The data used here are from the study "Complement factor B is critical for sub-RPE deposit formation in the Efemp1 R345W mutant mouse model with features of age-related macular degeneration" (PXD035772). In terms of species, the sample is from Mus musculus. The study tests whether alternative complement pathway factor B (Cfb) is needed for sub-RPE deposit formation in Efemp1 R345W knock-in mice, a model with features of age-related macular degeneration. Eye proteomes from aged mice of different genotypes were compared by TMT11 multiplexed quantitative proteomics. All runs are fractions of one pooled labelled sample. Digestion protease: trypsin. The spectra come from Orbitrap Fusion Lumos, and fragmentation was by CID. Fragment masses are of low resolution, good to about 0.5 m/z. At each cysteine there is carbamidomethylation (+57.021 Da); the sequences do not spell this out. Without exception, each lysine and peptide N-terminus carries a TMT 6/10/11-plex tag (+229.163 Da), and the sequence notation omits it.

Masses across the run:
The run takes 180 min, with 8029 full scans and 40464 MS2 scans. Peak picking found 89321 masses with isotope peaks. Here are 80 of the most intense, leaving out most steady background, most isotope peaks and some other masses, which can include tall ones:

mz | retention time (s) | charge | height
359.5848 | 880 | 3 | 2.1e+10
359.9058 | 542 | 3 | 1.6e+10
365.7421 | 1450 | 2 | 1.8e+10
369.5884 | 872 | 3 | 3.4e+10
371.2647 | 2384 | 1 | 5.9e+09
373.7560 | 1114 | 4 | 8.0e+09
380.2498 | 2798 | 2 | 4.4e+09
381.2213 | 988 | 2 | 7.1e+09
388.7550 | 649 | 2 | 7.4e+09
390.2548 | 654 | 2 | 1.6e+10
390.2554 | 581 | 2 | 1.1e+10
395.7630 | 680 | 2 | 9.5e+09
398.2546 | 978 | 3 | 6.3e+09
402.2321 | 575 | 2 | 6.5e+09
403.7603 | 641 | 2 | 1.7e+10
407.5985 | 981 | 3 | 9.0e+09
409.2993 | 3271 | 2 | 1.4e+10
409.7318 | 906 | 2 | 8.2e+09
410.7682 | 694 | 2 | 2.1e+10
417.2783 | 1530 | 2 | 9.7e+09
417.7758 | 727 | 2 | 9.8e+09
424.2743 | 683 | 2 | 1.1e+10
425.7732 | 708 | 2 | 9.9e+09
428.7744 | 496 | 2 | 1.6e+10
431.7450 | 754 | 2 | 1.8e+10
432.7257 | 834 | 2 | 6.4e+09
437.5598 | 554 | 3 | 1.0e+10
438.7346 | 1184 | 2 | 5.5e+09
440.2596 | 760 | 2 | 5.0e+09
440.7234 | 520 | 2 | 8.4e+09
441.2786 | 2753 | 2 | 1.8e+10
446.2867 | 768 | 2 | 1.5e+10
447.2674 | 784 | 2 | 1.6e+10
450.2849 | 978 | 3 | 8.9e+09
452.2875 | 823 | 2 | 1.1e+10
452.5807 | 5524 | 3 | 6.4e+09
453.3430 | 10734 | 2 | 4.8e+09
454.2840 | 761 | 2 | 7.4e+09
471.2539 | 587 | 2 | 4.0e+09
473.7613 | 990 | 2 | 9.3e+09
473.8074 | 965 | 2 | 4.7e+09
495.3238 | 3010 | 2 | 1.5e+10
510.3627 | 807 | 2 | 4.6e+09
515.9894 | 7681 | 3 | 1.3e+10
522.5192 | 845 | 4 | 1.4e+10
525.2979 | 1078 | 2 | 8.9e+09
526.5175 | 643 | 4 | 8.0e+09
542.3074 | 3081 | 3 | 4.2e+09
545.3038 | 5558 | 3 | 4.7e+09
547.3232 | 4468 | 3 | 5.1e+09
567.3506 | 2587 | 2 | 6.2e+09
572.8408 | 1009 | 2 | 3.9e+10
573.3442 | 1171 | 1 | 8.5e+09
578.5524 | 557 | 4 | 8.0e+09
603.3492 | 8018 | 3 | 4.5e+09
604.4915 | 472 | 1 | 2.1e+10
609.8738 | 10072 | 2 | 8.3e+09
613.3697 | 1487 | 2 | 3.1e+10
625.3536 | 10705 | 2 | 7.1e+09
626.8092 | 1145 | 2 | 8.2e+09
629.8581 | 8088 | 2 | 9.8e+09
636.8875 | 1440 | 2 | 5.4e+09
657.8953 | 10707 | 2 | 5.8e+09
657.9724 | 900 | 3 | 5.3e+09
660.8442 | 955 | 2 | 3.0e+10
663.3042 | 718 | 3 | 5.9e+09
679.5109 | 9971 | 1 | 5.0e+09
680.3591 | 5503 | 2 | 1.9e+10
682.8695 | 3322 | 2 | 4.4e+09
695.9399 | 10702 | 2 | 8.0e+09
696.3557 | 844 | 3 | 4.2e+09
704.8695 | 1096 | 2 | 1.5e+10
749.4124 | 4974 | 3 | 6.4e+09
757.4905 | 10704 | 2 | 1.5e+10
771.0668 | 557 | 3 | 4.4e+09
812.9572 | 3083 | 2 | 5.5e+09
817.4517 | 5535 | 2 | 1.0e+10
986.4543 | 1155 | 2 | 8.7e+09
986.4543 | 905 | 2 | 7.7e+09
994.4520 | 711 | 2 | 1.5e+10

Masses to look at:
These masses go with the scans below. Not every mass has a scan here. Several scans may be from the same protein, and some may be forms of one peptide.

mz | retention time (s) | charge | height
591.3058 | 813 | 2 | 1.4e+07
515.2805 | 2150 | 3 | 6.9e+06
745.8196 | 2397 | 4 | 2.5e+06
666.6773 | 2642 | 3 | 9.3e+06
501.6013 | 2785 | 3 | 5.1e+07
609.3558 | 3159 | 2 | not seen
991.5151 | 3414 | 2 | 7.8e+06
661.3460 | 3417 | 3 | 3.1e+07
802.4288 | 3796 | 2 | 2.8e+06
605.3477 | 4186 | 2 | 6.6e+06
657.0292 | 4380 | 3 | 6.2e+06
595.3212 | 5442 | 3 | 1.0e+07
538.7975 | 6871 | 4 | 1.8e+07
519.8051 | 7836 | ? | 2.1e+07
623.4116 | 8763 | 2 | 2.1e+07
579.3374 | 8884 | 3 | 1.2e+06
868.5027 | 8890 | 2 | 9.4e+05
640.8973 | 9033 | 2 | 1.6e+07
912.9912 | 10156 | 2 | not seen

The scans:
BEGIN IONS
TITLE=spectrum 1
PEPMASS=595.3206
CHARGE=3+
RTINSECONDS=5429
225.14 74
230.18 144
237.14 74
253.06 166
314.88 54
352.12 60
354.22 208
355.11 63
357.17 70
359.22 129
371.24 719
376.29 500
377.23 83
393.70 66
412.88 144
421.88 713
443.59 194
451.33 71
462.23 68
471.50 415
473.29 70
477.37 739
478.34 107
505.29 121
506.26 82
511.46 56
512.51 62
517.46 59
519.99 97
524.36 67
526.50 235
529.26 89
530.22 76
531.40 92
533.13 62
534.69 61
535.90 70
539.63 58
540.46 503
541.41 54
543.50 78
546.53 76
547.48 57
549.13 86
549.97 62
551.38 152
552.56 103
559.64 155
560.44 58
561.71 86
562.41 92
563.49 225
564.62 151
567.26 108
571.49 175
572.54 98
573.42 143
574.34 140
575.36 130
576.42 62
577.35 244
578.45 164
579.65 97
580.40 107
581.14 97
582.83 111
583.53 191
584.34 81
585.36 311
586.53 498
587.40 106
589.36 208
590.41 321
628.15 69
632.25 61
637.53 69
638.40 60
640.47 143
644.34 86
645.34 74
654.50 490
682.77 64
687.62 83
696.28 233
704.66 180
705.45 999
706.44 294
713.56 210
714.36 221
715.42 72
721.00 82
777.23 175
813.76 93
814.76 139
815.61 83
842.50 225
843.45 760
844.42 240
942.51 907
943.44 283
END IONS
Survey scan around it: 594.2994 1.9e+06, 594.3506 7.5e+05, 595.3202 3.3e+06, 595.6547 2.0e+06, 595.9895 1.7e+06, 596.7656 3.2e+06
Assigned peaks:
- 376.29: y1 +K
- 477.37: y2 +T
- 590.41: y3 +L
- 705.45: y4 +D
- 842.50: y5 +H
- 421.88: y5 2+
- 471.50: y6 2+ +V
- 535.90: y7 2+ +E
- 713.56: y10 2+ +PEE
- 359.22: b1 +E
- 585.36: b3 +PE
- 714.36: b4 +E
- 843.45: b5 +E
- 942.51: b6 +V
- 540.46: b7 2+ +H
- 654.50: b9 2+ +DL
- 573.42: y3-NH3
- 531.40: b7-H2O 2+
- 377.23: y1 M+1
- 478.34: y2 M+1
- 706.44: y4 M+1
- 715.42: b4 M+1
- 844.42: b5 M+1
- 943.44: b6 M+1
Candidate sequences:
1. EPEEEVHDLTK - 99%

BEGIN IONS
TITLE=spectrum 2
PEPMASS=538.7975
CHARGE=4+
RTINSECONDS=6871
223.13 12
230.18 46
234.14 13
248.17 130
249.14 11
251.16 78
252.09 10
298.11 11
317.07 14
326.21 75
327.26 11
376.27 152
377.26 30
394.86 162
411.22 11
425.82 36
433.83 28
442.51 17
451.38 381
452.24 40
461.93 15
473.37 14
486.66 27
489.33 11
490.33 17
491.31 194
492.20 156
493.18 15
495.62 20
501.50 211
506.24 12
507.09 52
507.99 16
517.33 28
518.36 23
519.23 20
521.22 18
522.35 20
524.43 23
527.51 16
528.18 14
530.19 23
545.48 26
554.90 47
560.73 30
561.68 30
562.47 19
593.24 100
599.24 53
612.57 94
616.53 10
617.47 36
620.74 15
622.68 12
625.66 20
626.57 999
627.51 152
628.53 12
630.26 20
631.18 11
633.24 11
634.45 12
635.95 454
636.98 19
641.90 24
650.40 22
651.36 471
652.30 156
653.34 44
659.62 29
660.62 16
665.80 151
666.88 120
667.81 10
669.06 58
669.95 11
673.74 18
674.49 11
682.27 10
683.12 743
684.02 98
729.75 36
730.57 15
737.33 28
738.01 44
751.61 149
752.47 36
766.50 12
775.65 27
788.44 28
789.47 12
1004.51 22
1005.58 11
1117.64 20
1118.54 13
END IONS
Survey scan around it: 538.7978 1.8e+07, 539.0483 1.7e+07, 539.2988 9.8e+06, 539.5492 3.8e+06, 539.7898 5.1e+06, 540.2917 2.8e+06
Assigned peaks:
- 376.27: y1 +K
- 517.33: y7 2+
- 394.86: y5 2+ or b6 2+
- 683.12: y10 2+ or b11 2+
- 377.26: y1 M+1
Candidate sequences:
1. ESGATIPSFMNTIPTK - 85%

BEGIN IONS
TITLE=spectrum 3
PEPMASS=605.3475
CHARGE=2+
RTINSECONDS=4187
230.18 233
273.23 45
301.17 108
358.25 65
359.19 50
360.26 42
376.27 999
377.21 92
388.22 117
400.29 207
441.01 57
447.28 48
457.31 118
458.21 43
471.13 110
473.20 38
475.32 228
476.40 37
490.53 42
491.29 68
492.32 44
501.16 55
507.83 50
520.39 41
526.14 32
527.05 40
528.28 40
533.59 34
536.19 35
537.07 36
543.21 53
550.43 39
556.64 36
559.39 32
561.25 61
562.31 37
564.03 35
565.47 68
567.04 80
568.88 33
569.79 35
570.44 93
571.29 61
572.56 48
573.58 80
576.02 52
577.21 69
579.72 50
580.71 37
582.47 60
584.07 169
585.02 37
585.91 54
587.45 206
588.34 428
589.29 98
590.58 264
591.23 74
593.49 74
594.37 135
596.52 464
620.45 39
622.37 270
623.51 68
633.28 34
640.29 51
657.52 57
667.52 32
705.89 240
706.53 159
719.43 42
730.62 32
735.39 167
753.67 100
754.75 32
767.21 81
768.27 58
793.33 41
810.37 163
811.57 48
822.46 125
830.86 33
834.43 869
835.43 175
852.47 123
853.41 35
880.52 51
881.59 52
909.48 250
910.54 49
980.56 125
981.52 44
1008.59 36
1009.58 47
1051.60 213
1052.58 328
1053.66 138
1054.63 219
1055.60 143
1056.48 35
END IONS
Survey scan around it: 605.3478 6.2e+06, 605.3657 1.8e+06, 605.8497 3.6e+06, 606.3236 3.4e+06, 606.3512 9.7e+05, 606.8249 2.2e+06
Assigned peaks:
- 376.27: y1 +K
- 491.29: y2 +D
- 588.34: y3 +P
- 735.39: y4 +F
- 822.46: y5 +S
- 909.48: y6 +S
- 301.17: b1 +A
- 388.22: b2 +S
- 475.32: b3 +S
- 622.37: b4 +F
- 719.43: b5 +P
- 834.43: b6 +D
- 358.25: y1-H2O
- 570.44: y3-H2O
- 457.31: b3-H2O
- 273.23: a1
- 447.28: a3
- 594.37: a4
- 596.52: parent-H2O 2+
- 377.21: y1 M+1
- 458.21: b3-H2O M+1
- 476.40: b3 M+1
- 589.29: y3 M+1
- 623.51: b4 M+1
- 835.43: b6 M+1
- 910.54: y6 M+1
Candidate sequences:
1. ASSFPDK - 99%

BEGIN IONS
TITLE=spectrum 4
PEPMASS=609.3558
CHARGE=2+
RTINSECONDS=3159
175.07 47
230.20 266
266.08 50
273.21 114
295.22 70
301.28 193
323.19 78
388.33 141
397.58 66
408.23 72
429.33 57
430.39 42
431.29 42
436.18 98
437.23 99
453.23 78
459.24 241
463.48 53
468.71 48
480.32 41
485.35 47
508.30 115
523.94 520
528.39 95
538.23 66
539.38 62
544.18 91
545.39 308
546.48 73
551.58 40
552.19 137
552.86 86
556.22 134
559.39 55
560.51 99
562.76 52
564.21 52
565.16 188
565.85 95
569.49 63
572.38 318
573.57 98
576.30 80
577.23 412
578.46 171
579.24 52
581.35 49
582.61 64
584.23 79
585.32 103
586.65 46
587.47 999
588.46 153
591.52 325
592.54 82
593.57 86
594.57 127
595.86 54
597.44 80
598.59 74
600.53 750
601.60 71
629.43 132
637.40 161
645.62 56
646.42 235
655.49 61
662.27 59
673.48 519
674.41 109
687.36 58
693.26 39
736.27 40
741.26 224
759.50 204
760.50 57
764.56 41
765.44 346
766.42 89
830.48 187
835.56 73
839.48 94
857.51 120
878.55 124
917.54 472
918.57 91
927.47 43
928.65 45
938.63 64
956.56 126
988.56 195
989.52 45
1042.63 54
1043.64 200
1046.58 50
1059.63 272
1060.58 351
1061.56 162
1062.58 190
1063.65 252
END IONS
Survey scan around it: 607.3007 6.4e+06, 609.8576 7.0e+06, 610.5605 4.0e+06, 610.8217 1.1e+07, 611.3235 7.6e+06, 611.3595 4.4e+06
Assigned peaks:
- 175.07: y1 +R
- 545.39: y5
- 646.42: y6 +T
- 759.50: y7 +I
- 830.48: y8 +A
- 917.54: y9 +S
- 301.28: b1 +A
- 388.33: b2 +S
- 459.24: b3 +A
- 572.38: b4 +I
- 673.48: b5 +T
- 857.51: b7 +PS
- 956.56: b8 +V
- 1043.64: b9 +S
- 655.49: b5-H2O
- 839.48: b7-H2O
- 938.63: b8-H2O
- 928.65: a8
- 273.21: a1 or y5 2+
- 600.53: parent-H2O 2+
- 546.48: y5 M+1
- 573.57: b4 M+1
- 674.41: b5 M+1
- 760.50: y7 M+1
- 918.57: y9 M+1
Candidate sequences:
1. ASAITPSVSR - 99%

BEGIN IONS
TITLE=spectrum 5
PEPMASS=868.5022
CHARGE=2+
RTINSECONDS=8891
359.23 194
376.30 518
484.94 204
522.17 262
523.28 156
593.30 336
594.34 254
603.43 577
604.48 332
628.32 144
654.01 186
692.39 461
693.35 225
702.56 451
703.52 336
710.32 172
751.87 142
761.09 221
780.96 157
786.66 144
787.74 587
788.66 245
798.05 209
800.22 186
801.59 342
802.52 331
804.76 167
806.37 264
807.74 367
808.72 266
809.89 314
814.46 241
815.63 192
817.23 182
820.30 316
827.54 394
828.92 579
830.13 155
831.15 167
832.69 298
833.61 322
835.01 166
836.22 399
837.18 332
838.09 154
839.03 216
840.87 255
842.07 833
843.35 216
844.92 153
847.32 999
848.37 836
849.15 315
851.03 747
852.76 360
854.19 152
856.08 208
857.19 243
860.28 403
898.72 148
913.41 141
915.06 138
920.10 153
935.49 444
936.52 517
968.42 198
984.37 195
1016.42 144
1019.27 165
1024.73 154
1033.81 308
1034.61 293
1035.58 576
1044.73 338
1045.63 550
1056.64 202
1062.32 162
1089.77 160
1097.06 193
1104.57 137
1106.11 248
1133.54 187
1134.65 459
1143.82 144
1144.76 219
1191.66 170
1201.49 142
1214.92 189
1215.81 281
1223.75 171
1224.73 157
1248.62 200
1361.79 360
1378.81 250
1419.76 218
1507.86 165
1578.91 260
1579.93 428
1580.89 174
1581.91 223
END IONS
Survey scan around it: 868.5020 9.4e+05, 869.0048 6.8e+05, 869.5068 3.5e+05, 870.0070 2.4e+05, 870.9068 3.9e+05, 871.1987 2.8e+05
Assigned peaks:
- 376.30: y1 +K
- 603.43: y4 +GGI
- 702.56: y5 +V
- 801.59: y6 +V
- 1044.73: y8 +NE
- 1143.82: y9 +V
- 359.23: b1 +E
- 522.17: b2 +Y
- 593.30: b3 +A
- 692.39: b4 +V
- 806.37: b5 +N
- 935.49: b6 +E
- 1133.54: b8 +VV
- 693.35: b4 M+1
Candidate sequences:
1. EYAVNEVVGGIK - 99%

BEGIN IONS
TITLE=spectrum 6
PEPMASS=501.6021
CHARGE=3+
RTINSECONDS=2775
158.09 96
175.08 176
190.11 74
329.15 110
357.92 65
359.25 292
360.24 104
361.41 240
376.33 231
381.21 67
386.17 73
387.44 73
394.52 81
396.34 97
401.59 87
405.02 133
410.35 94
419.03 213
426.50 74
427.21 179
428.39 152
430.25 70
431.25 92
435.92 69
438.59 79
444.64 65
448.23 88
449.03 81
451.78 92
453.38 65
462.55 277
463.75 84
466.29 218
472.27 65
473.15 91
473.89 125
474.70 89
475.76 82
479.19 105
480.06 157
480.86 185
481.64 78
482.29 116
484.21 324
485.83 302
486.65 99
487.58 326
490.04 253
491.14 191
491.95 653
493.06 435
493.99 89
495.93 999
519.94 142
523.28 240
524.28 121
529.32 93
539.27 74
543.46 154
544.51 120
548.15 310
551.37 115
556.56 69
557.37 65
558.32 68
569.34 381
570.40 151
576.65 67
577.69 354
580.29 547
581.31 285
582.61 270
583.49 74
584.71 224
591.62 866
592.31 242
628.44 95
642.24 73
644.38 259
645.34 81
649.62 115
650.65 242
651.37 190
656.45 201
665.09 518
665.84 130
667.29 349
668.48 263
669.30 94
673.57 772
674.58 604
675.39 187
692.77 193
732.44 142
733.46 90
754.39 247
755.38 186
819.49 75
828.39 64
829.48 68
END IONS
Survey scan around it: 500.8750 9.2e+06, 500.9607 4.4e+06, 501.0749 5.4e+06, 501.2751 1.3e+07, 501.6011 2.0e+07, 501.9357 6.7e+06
Assigned peaks:
- 175.08: y1 +R
- 466.29: y4 +GSF
- 523.28: y5 +G
- 580.29: y6 +G
- 667.29: y7 +S
- 754.39: y8 +S
- 386.17: b1 +R
- 462.55: b6 2+
- 548.15: b9 2+ +GGG
- 591.62: b10 2+ +S
- 665.09: b11 2+ +F
- 732.44: b4-NH3
- 819.49: b5-NH3
- 558.32: a3
- 495.93: parent-H2O 3+
Candidate sequences:
1. RISYSSGGGSFR - 99%

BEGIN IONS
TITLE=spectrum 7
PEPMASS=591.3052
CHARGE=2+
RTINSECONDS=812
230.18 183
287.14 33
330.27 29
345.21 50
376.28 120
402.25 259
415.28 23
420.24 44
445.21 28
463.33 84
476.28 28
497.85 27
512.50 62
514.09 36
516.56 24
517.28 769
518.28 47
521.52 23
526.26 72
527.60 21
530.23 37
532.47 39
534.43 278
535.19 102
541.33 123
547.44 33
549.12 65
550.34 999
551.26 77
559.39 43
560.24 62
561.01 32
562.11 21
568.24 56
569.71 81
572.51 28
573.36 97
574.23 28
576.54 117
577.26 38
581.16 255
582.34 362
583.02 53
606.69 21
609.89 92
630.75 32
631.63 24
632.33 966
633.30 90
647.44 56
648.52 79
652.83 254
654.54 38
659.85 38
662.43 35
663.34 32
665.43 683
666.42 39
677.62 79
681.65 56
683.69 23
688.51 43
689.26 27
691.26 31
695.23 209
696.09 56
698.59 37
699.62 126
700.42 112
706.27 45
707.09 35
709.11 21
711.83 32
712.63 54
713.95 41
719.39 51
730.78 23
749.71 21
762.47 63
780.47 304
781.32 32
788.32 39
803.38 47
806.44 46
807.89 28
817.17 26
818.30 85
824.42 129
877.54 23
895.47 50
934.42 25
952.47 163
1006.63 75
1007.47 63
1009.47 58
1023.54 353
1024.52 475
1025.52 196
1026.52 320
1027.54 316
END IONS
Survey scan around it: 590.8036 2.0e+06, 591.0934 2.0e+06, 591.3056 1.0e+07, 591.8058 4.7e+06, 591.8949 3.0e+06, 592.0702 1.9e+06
Assigned peaks:
- 376.28: y1 +K
- 463.33: y2 +S
- 550.34: y3 +S
- 665.43: y4 +D
- 780.47: y5 +D
- 895.47: y6 +D
- 287.14: b1 +G
- 402.25: b2 +D
- 517.28: b3 +D
- 632.33: b4 +D
- 719.39: b5 +S
- 806.44: b6 +S
- 647.44: y4-H2O
- 762.47: y5-H2O
- 788.32: b6-H2O
- 582.34: parent-H2O 2+
- 518.28: b3 M+1
- 551.26: y3 M+1
- 633.30: b4 M+1
- 666.42: y4 M+1
- 781.32: y5 M+1
Candidate sequences:
1. GDDDSSK - 99%

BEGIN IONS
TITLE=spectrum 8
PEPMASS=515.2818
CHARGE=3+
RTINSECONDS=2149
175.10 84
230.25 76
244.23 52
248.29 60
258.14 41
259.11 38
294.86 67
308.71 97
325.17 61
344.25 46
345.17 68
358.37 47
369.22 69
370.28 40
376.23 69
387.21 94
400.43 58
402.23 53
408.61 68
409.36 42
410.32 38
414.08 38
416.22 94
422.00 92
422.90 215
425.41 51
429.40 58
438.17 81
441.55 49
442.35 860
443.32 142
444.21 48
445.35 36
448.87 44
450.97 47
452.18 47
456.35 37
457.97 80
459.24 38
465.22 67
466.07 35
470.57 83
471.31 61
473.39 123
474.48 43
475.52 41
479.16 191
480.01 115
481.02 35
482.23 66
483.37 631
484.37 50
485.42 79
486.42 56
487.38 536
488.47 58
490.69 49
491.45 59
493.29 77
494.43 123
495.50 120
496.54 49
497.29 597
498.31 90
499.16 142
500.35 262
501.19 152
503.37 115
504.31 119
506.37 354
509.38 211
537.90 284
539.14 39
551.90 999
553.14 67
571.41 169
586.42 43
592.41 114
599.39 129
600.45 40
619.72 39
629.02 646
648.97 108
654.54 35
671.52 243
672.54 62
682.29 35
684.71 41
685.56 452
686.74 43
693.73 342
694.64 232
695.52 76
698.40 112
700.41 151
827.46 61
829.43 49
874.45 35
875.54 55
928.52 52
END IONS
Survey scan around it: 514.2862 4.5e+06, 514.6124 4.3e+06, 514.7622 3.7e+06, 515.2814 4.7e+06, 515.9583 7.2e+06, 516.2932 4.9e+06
Assigned peaks:
- 175.10: y1 +R
- 442.35: y4 +PGL
- 571.41: y5 +E
- 700.41: y6 +E
- 829.43: y7 +E
- 928.52: y8 +V
- 308.71: b3 2+ +TRE
- 422.90: b5 2+ +VE
- 551.90: b7 2+ +EE
- 629.02: b9 2+ +PG
- 685.56: b10 2+ +L
- 599.39: b3-NH3
- 698.40: b4-NH3
- 487.38: b2 or b6 2+
- 509.38: parent-H2O 3+
- 443.32: y4 M+1
Candidate sequences:
1. TREVEEEPGLR - 99%

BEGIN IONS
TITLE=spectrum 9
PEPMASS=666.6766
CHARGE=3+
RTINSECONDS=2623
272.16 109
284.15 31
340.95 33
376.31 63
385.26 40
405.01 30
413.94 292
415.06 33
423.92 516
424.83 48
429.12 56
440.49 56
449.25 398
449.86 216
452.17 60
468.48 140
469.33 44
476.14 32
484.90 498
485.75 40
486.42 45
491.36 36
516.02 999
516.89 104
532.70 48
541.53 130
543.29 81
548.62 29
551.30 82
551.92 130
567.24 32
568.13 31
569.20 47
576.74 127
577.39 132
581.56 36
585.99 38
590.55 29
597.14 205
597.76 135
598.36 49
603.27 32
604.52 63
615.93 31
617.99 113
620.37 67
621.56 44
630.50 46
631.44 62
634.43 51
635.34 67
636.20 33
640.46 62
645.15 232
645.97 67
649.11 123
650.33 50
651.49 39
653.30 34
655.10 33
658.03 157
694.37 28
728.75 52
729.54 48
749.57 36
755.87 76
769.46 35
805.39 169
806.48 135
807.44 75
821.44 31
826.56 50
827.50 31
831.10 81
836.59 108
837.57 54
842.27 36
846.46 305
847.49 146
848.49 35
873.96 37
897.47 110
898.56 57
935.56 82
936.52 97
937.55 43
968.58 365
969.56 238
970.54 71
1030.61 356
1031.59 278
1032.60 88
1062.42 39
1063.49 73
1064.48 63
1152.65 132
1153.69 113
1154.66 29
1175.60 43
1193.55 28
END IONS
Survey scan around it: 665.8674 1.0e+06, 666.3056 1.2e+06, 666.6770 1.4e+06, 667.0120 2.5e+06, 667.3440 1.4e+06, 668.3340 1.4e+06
Assigned peaks:
- 376.31: y1 +K
- 491.36: y2 +D
- 620.37: y3 +E
- 749.57: y4 +E
- 846.46: y5 +P
- 423.92: y5 2+
- 1030.61: y7 +P(+15.99)A
- 516.02: y7 2+
- 551.30: y8 2+ +A
- 486.42: b3 +GQA
- 543.29: b4 +G
- 640.46: b5 +P
- 769.46: b6 +E
- 826.56: b7 +G
- 413.94: b7 2+
- 897.47: b8 +A
- 449.25: b8 2+
- 968.58: b9 +A
- 484.90: b9 2+
- 541.53: b10 2+ +P(+15.99)
- 1152.65: b11 +A
- 576.74: b11 2+
- 468.48: b3-H2O
- 827.50: b7 M+1
- 847.49: y5 M+1
- 898.56: b8 M+1
- 969.56: b9 M+1
- 1031.59: y7 M+1
- 1153.69: b11 M+1
Candidate sequences:
1. GQAGPEGAAP(+15.99)APEEDK - 75%

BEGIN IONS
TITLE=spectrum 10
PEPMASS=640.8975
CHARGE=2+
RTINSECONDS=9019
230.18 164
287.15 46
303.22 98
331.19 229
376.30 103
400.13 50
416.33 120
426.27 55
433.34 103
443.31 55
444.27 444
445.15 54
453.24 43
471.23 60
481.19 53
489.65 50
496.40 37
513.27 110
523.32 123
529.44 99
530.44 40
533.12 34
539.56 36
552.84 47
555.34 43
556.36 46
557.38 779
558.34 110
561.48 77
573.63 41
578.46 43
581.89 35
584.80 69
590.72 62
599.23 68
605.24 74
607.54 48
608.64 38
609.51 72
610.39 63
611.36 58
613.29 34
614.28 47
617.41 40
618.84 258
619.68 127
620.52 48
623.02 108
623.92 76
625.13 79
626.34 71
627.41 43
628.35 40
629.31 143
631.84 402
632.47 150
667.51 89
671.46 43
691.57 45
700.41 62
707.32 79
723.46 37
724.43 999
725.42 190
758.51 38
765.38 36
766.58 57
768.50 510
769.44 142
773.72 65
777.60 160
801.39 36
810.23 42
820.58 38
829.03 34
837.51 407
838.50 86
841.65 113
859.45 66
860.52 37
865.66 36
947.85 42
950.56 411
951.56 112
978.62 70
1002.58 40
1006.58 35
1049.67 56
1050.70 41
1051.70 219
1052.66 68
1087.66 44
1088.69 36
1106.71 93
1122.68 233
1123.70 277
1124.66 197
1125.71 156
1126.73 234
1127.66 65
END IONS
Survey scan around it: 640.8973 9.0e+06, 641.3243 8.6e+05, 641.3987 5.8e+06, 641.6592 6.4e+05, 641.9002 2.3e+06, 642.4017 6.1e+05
Assigned peaks:
- 513.27: y5
- 724.43: y7 +PN
- 837.51: y8 +I
- 950.56: y9 +I
- 331.19: b1 +T
- 444.27: b2 +I
- 557.38: b3 +I
- 768.50: b5 +PN
- 865.66: b6 +P
- 978.62: b7 +L
- 1049.67: b8 +A
- 1106.71: b9 +G
- 426.27: b2-H2O
- 529.44: a3
- 303.22: y3 or a1
- 416.33: a2 or y4
- 631.84: parent-H2O 2+
- 445.15: b2 M+1
- 558.34: b3 M+1
- 725.42: y7 M+1
- 769.44: b5 M+1
- 838.50: y8 M+1
- 951.56: y9 M+1
- 1050.70: b8 M+1
Candidate sequences:
1. TIIPNPLAGR - 99%

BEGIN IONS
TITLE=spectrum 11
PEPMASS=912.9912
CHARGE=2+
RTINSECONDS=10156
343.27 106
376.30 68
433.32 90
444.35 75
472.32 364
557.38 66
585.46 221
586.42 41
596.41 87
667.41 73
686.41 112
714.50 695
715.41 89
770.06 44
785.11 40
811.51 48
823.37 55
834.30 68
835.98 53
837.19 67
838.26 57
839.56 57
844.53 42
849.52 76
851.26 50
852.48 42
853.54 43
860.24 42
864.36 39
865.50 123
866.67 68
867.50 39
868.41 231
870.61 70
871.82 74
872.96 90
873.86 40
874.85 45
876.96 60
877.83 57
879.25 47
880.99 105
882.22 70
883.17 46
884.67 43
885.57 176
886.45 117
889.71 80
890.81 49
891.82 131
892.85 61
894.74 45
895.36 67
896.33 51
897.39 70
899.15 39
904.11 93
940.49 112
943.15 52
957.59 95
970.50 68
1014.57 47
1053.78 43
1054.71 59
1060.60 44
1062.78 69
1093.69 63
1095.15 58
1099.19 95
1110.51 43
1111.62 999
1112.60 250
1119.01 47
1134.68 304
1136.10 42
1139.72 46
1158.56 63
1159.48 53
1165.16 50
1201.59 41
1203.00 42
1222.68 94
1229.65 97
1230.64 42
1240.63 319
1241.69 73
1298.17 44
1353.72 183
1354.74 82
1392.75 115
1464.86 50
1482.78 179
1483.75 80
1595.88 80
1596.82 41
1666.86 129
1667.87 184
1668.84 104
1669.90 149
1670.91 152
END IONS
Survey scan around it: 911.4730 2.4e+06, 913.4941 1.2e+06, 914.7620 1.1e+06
Assigned peaks:
- 376.30: y1 +K
- 433.32: y2 +G
- 596.41: y3 +Y
- 667.41: y4 +A
- 885.57: y5 +W(+31.99)
- 1014.57: y6 +E
- 1111.62: y7 +P
- 1240.63: y8 +E
- 1353.72: y9 +I
- 1482.78: y10 +E
- 343.27: b1 +L
- 472.32: b2 +E
- 585.46: b3 +I
- 714.50: b4 +E
- 811.51: b5 +P
- 940.49: b6 +E
- 1158.56: b7 +W(+31.99)
- 1229.65: b8 +A
- 1392.75: b9 +Y
- 868.41: y5-NH3
- 1222.68: y8-H2O
- 1464.86: y10-H2O
- 444.35: a2
- 557.38: a3
- 686.41: a4
- 904.11: parent-H2O 2+
- 586.42: b3 M+1
- 715.41: b4 M+1
- 886.45: y5 M+1
- 1112.60: y7 M+1
- 1159.48: b7 M+1
- 1230.64: b8 M+1
- 1241.69: y8 M+1
- 1354.74: y9 M+1
- 1483.75: y10 M+1
Candidate sequences:
1. LEIEPEW(+31.99)AYGK - 90%

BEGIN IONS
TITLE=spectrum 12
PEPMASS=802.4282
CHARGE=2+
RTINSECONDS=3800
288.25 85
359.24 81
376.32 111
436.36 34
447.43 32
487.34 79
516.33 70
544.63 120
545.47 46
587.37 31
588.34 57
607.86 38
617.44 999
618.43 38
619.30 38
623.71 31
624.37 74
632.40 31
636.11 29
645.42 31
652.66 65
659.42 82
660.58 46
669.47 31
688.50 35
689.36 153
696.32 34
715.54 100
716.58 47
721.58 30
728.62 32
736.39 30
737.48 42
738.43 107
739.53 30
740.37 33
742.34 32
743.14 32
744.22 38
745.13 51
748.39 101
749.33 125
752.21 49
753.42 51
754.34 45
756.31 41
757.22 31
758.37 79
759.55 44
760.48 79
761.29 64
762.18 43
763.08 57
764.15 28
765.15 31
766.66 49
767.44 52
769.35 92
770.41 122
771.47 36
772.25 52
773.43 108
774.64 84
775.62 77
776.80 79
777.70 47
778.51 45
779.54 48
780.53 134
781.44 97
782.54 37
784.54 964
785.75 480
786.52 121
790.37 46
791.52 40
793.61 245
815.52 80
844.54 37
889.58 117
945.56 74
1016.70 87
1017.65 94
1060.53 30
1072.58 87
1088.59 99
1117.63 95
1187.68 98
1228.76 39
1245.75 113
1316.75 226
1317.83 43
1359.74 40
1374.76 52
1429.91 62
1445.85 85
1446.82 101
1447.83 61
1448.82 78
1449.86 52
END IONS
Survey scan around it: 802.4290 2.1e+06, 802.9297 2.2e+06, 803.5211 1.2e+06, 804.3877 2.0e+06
Assigned peaks:
- 288.25: y2 +IR
- 516.33: y4 +VE
- 587.37: y5 +A
- 715.54: y6 +Q
- 844.54: y7 +E
- 945.56: y8 +T
- 1016.70: y9 +A
- 1117.63: y10 +T
- 1245.75: y11 +Q
- 359.24: b1 +E
- 487.34: b2 +Q
- 588.34: b3 +T
- 659.42: b4 +A
- 760.48: b5 +T
- 889.58: b6 +E
- 1017.65: b7 +Q
- 1088.59: b8 +A
- 1187.68: b9 +V
- 1316.75: b10 +E
- 1429.91: b11 +I
- 1228.76: y11-NH3
- 793.61: parent-H2O 2+
- 660.58: b4 M+1
- 716.58: y6 M+1
- 1317.83: b10 M+1
Candidate sequences:
1. EQTATEQAVEIR - 99%

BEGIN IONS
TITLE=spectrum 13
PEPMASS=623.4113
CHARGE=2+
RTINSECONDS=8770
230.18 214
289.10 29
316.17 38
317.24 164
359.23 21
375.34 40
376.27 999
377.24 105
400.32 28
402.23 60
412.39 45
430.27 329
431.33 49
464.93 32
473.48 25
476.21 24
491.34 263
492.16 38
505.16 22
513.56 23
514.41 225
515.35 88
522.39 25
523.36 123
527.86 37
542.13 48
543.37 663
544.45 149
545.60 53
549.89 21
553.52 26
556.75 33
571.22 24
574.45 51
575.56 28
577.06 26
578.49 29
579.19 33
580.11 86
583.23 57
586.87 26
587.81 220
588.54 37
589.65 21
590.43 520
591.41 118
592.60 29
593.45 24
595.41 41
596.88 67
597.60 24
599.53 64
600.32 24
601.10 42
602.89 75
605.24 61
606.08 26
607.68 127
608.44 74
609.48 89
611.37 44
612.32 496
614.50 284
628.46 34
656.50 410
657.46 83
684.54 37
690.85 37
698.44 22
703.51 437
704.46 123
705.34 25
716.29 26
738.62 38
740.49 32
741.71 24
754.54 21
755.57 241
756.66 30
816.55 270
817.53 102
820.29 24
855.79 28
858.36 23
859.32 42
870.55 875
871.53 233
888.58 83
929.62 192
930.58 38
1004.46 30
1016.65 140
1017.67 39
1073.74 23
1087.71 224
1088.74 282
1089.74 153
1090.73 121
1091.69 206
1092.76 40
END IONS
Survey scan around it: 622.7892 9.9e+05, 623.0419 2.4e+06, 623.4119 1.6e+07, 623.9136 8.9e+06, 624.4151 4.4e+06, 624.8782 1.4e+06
Assigned peaks:
- 376.27: y1 +K
- 491.34: y2 +D
- 703.51: y4 +VL
- 816.55: y5 +L
- 929.62: y6 +I
- 317.24: b1 +S
- 430.27: b2 +I
- 543.37: b3 +L
- 755.57: b5 +VL
- 870.55: b6 +D
- 359.23: y1-NH3
- 402.23: a2
- 614.50: parent-H2O 2+
- 377.24: y1 M+1
- 431.33: b2 M+1
- 492.16: y2 M+1
- 544.45: b3 M+1
- 704.46: y4 M+1
- 756.66: b5 M+1
- 817.53: y5 M+1
- 871.53: b6 M+1
- 930.58: y6 M+1
Candidate sequences:
1. SILVLDK - 55%
2. SILLVDK - 35%
These differ by one swap of neighbours.

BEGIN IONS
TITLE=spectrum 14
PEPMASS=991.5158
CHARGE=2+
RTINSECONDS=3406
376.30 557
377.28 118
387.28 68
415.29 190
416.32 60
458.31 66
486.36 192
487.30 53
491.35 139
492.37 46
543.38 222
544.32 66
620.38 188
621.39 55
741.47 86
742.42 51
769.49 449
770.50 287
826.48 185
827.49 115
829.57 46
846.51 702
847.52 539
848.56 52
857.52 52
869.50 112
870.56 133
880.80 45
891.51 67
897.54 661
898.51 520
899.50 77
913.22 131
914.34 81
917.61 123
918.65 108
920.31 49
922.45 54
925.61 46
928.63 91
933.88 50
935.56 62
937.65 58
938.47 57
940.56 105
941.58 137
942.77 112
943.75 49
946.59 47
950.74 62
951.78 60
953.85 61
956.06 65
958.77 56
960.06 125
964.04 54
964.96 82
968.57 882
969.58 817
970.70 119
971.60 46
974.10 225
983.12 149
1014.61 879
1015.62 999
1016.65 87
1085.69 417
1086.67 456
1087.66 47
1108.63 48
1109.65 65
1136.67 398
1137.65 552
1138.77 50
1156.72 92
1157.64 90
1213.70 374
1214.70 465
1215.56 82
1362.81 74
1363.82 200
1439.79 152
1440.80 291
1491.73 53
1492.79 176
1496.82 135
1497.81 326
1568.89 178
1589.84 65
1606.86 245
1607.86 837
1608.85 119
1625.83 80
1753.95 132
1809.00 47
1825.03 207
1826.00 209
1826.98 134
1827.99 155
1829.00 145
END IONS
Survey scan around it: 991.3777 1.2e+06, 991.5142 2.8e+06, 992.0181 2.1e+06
Assigned peaks:
- 376.30: y1 +K
- 491.35: y2 +D
- 620.38: y3 +E
- 846.51: y5 +PE
- 917.61: y6 +A
- 1014.61: y7 +P
- 1085.69: y8 +A
- 1156.72: y9 +A
- 1213.70: y10 +G
- 1439.79: y12 +PE
- 1496.82: y13 +G
- 415.29: b2 +GQ
- 486.36: b3 +A
- 543.38: b4 +G
- 769.49: b6 +PE
- 826.48: b7 +G
- 897.54: b8 +A
- 968.57: b9 +A
- 1136.67: b11 +PA
- 1362.81: b13 +PE
- 1491.73: b14 +E
- 1606.86: b15 +D
- 829.57: y5-NH3
- 1589.84: b15-NH3
- 387.28: a2
- 458.31: a3
- 741.47: a6
- 869.50: a8
- 940.56: a9
- 1108.63: a11
- 377.28: y1 M+1
- 416.32: b2 M+1
- 487.30: b3 M+1
- 492.37: y2 M+1
- 544.32: b4 M+1
- 621.39: y3 M+1
- 770.50: b6 M+1
- 827.49: b7 M+1
Candidate sequences:
1. GQAGPEGAAPAPEEDK - 99%

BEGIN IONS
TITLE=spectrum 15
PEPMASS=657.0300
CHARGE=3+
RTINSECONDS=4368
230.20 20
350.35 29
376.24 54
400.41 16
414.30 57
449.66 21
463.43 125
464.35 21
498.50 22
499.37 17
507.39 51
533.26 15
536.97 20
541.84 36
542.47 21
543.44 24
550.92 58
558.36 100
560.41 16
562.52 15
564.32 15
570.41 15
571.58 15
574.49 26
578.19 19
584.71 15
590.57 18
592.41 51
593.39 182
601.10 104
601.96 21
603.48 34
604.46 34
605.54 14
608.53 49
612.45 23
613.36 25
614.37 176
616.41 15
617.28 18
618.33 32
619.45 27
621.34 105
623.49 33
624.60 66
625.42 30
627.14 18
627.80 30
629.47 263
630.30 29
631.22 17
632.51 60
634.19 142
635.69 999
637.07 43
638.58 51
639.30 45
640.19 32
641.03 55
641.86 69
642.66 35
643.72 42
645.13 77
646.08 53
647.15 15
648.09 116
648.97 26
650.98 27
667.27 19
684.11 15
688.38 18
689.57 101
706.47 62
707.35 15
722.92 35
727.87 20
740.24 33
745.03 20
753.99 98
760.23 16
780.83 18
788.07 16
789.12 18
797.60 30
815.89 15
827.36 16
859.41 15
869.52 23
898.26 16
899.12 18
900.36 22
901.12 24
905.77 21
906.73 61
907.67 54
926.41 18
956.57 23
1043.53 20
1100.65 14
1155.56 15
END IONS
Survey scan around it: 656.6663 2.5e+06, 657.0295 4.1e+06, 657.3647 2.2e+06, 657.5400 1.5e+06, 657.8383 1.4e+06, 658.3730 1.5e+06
Assigned peaks:
- 376.24: y1 +K
- 463.43: y2 +S
- 592.41: y3 +E
- 706.47: y4 +N
- 869.52: y5 +Y
- 956.57: y6 +S
- 635.69: y9 2+ +QVS
- 507.39: b7 2+
- 550.92: b8 2+ +S
- 632.51: b9 2+ +Y
- 689.57: b10 2+ +N
- 753.99: b11 2+ +E
- 797.60: b12 2+ +S
- 574.49: y3-H2O
- 464.35: y2 M+1
- 707.35: y4 M+1
Candidate sequences:
1. RLAEQVSSYNESK - 99%

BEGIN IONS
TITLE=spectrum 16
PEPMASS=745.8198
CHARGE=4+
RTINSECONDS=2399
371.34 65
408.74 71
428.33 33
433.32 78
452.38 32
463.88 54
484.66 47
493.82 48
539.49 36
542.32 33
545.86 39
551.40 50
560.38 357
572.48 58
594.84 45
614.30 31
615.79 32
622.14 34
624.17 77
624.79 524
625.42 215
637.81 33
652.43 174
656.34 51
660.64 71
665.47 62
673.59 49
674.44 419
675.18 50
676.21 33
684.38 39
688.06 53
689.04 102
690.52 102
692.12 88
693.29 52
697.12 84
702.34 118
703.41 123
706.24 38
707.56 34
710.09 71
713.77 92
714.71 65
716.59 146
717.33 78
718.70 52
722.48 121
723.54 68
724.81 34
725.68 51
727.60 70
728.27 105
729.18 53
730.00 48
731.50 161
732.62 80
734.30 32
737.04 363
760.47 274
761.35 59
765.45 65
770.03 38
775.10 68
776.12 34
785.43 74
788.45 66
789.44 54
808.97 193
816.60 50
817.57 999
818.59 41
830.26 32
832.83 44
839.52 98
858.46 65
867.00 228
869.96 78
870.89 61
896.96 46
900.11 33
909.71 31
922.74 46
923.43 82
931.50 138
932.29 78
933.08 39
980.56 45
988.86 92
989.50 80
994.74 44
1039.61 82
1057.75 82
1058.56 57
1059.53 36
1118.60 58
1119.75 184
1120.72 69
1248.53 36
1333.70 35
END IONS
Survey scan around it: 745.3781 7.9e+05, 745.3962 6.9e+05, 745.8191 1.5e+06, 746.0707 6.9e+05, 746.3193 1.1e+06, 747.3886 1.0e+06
Assigned peaks:
- 652.43: y8 2+
- 760.47: y10 2+ +SE
- 817.57: y11 2+ +N
- 867.00: y12 2+ +V
- 931.50: y13 2+ +E
- 988.86: y14 2+ +D
- 1039.61: y15 2+ +T
- 656.34: b3 +HCE
- 560.38: b7 2+
- 1248.53: b8 +E
- 624.79: b8 2+
- 731.50: b10 2+ +VN
- 839.52: b12 2+ +SE
- 674.44: b9 2+ or y3-H2O
- 722.48: b10-H2O 2+ or y16 3+
Candidate sequences:
1. HCECSTDEVNSEDM(+15.99)DAYCRK - 99%

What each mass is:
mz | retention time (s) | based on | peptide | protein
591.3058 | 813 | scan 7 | GDDDSSK | Gpalpp1
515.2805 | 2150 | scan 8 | TREVEEEPGLR | Hyou1
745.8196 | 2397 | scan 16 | HCECSTDEVNSEDM(+15.99)DAYCRK | Itgb1
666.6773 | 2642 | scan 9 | GQAGPEGAAP(+15.99)APEEDK (uncertain) | Hyou1, if the peptide is right
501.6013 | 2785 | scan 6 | RISYSSGGGSFR | Krt5 (or a close relative)
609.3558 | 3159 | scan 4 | ASAITPSVSR | Krt5 (or a close relative)
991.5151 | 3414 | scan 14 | GQAGPEGAAPAPEEDK | Hyou1
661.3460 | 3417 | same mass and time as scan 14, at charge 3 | GQAGPEGAAPAPEEDK | Hyou1
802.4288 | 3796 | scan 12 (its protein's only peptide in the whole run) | EQTATEQAVEIR | Apobr (rests on one peptide)
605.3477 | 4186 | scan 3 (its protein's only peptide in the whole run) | ASSFPDK | Mllt1 (rests on one peptide)
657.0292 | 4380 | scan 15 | RLAEQVSSYNESK | Gpalpp1
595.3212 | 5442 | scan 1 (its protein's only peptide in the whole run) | EPEEEVHDLTK | Fermt3 (rests on one peptide)
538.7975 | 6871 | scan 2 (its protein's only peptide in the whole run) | ESGATIPSFMNTIPTK | Atp6v0a2 (rests on one peptide)
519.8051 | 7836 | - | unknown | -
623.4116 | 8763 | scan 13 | SILVLDK (uncertain) | Ppp3r2, if the peptide is right
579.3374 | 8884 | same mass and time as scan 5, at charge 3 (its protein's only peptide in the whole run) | EYAVNEVVGGIK | Morf4l2 (rests on one peptide)
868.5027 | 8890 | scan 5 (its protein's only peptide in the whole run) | EYAVNEVVGGIK | Morf4l2 (rests on one peptide)
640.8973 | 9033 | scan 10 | TIIPNPLAGR | Hrc
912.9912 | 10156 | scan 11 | LEIEPEW(+31.99)AYGK | Fkbp3

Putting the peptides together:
- Scans 4 and 6: 2 peptides of Keratin, type II cytoskeletal 5 (Krt5, Q922U2). These scans cover residues 20-29 and 70-81 of its 580 residues.
- Scans 7 and 15: 2 peptides of GPALPP motifs-containing protein 1 (Gpalpp1, Q69ZC8). These scans cover residues 184-190 and 265-277 of its 346 residues.
- Scans 8 and 14: 2 peptides of Hypoxia up-regulated protein 1 (Hyou1, Q9JKR6). These scans cover residues 450-460 and 670-685 of its 999 residues. Scan 9 may belong here too.